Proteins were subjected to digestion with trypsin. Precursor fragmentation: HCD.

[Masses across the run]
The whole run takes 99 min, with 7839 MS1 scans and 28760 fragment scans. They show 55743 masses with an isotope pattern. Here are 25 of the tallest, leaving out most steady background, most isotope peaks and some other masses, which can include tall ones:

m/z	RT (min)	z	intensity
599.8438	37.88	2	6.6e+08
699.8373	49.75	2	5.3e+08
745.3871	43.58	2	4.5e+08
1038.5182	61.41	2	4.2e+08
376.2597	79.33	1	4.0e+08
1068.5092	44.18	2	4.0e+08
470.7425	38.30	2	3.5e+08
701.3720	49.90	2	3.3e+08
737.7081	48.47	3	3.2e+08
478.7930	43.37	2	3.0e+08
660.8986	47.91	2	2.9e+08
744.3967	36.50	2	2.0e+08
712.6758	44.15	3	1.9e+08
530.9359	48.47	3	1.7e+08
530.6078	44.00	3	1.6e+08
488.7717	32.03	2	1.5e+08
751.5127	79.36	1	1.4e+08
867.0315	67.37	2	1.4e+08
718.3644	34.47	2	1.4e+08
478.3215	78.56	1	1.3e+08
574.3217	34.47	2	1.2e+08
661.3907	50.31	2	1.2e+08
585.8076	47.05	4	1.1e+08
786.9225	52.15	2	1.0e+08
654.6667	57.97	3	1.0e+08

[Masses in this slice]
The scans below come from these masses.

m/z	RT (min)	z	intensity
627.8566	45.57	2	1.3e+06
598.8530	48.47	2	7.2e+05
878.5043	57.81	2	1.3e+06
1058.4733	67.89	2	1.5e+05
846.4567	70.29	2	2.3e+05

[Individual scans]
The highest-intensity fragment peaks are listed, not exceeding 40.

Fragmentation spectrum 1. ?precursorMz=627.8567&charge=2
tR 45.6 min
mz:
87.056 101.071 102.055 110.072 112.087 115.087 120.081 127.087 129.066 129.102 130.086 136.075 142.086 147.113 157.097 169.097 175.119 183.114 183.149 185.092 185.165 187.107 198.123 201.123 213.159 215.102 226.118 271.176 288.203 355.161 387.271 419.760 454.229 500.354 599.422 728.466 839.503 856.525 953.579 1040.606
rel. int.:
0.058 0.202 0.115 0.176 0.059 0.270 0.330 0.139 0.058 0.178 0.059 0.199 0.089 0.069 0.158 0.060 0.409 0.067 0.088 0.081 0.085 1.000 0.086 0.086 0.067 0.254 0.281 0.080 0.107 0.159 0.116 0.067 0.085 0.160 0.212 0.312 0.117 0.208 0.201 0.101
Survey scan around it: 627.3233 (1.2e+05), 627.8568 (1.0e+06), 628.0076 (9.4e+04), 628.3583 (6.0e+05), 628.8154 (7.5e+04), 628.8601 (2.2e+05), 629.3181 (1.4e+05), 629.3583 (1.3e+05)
Top hit: DVSPQEVLVIR
Confidence: 99%
Annotated peaks: 101.07: imm. Q, 102.06: imm. E, 112.09: imm. R-NH3, 157.10: internal-SP-CO, 175.12: y1, 185.09: internal-SP, 185.17: internal-VL-CO, 187.11: a2, 198.12: internal-PQ-CO, 213.16: internal-VL, 215.10: b2, 226.12: internal-PQ, 271.18: y2-NH3, 288.20: y2, 355.16: internal-PQE, 387.27: y3, 419.76: y7-H2O++, 454.23: internal-PQEV, 500.35: y4, 599.42: y5, 728.47: y6, 839.50: y7-NH3, 856.53: y7, 953.58: y8, 1040.61: y9

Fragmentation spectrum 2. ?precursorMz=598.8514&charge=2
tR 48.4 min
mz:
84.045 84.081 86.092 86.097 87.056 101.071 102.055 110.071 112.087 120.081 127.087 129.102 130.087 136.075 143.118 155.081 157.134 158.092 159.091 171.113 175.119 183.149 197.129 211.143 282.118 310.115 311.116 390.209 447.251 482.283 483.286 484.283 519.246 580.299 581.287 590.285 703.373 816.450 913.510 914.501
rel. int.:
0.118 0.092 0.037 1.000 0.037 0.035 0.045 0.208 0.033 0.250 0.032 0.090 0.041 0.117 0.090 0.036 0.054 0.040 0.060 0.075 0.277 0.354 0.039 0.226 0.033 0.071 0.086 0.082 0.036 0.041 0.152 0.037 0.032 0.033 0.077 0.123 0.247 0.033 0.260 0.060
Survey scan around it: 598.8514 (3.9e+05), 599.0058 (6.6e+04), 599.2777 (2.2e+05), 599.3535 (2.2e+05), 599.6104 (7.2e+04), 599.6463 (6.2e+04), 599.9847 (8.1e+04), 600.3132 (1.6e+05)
Top hit: GLIPILAEGSAR
Confidence: 99%
Annotated peaks: 84.05: imm. E-H2O, 86.10: imm. L/I, 102.06: imm. E, 112.09: imm. R-NH3, 143.12: a2, 158.09: y1-NH3, 171.11: b2, 175.12: y1, 183.15: internal-IP-CO, 211.14: internal-IP, 390.21: y4, 519.25: y5, 590.29: y6, 703.37: y7, 816.45: y8, 913.51: y9

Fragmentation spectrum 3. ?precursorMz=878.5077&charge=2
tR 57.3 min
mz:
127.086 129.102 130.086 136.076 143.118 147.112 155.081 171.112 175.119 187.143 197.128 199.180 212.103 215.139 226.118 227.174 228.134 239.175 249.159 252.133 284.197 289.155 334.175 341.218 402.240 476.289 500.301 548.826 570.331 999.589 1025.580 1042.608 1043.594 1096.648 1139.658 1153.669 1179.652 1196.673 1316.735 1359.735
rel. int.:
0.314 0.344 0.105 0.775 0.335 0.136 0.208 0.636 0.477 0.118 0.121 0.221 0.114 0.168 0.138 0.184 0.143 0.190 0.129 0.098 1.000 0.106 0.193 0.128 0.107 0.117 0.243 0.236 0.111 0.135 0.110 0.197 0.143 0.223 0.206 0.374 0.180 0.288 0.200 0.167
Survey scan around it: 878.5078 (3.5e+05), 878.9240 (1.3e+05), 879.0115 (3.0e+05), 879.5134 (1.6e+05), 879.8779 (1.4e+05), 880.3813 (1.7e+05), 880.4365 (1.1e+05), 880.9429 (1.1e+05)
Top hit: no peptide assigned

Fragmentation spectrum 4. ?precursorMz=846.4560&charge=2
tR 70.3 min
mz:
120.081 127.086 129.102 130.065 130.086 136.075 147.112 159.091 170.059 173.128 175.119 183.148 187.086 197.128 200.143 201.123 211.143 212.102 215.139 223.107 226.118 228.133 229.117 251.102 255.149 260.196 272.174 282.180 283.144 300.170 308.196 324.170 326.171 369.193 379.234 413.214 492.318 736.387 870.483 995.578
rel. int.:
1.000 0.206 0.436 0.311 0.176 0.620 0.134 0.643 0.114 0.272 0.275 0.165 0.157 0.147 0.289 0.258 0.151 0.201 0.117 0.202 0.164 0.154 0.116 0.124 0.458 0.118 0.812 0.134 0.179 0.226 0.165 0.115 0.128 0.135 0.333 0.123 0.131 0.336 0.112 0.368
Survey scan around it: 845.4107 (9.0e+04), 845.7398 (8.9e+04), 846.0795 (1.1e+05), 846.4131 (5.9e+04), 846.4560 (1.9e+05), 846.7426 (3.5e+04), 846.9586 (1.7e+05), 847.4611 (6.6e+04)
Top hit: WLSYFPPLAIEDLK
Confidence: 90%
Annotated peaks: 120.08: imm. F, 129.10: y1-H2O, 130.09: y1-NH3, 136.08: imm. Y, 147.11: y1, 159.09: imm. W, 173.13: internal-LS-CO, 183.15: internal-PL-CO, 201.12: internal-LS, 211.14: internal-PL, 223.11: internal-SY-CO, 229.12: internal-DL, 251.10: internal-SY, 260.20: y2, 272.17: a2, 282.18: internal-PLA, 300.17: b2, 308.20: internal-PPL, 369.19: b3-H2O, 379.23: internal-PPLA, 492.32: internal-PPLAI, 995.58: y9

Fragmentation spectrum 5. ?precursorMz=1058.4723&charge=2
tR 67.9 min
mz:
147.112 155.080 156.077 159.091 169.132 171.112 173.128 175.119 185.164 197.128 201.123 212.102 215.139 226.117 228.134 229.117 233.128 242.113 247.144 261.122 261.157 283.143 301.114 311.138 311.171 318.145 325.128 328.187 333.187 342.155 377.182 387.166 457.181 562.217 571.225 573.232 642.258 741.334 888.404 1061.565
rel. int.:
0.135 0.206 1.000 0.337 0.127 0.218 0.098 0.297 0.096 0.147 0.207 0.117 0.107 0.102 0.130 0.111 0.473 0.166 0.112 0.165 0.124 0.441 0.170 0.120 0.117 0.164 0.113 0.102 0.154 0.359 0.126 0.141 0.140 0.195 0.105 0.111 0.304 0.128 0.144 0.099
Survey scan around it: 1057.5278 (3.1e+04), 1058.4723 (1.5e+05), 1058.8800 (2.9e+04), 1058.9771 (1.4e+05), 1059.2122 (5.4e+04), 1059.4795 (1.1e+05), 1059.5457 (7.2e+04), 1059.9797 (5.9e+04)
Top hit: YFSGPYGEDVIFVANDWH
Confidence: 90%
Annotated peaks: 156.08: y1, 159.09: imm. W, 242.11: internal-SGP, 283.14: a2, 301.11: internal-AND, 311.14: b2, 318.15: internal-GPY, 328.19: internal-DVI, 342.16: y2, 457.18: y3, 562.22: internal-PYGED, 571.23: y4, 642.26: y5, 741.33: y6, 888.40: y7

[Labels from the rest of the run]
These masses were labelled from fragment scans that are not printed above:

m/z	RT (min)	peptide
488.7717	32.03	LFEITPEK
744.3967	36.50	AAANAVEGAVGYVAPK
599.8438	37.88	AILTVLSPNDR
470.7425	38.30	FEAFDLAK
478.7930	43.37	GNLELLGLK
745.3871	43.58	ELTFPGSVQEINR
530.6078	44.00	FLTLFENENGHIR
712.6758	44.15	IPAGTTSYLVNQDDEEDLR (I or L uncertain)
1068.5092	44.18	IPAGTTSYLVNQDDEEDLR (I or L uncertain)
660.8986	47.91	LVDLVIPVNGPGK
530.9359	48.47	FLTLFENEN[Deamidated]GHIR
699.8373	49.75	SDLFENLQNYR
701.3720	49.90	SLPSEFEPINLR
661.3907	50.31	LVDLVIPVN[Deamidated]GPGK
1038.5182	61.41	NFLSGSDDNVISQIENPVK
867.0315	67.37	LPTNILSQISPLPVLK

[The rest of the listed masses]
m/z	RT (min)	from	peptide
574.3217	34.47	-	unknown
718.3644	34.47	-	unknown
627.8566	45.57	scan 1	DVSPQEVLVIR
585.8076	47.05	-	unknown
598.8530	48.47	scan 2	GLIPILAEGSAR
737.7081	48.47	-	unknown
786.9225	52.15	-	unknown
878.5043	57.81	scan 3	unknown
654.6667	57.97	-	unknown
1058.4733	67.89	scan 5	YFSGPYGEDVIFVANDWH
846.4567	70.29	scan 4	WLSYFPPLAIEDLK
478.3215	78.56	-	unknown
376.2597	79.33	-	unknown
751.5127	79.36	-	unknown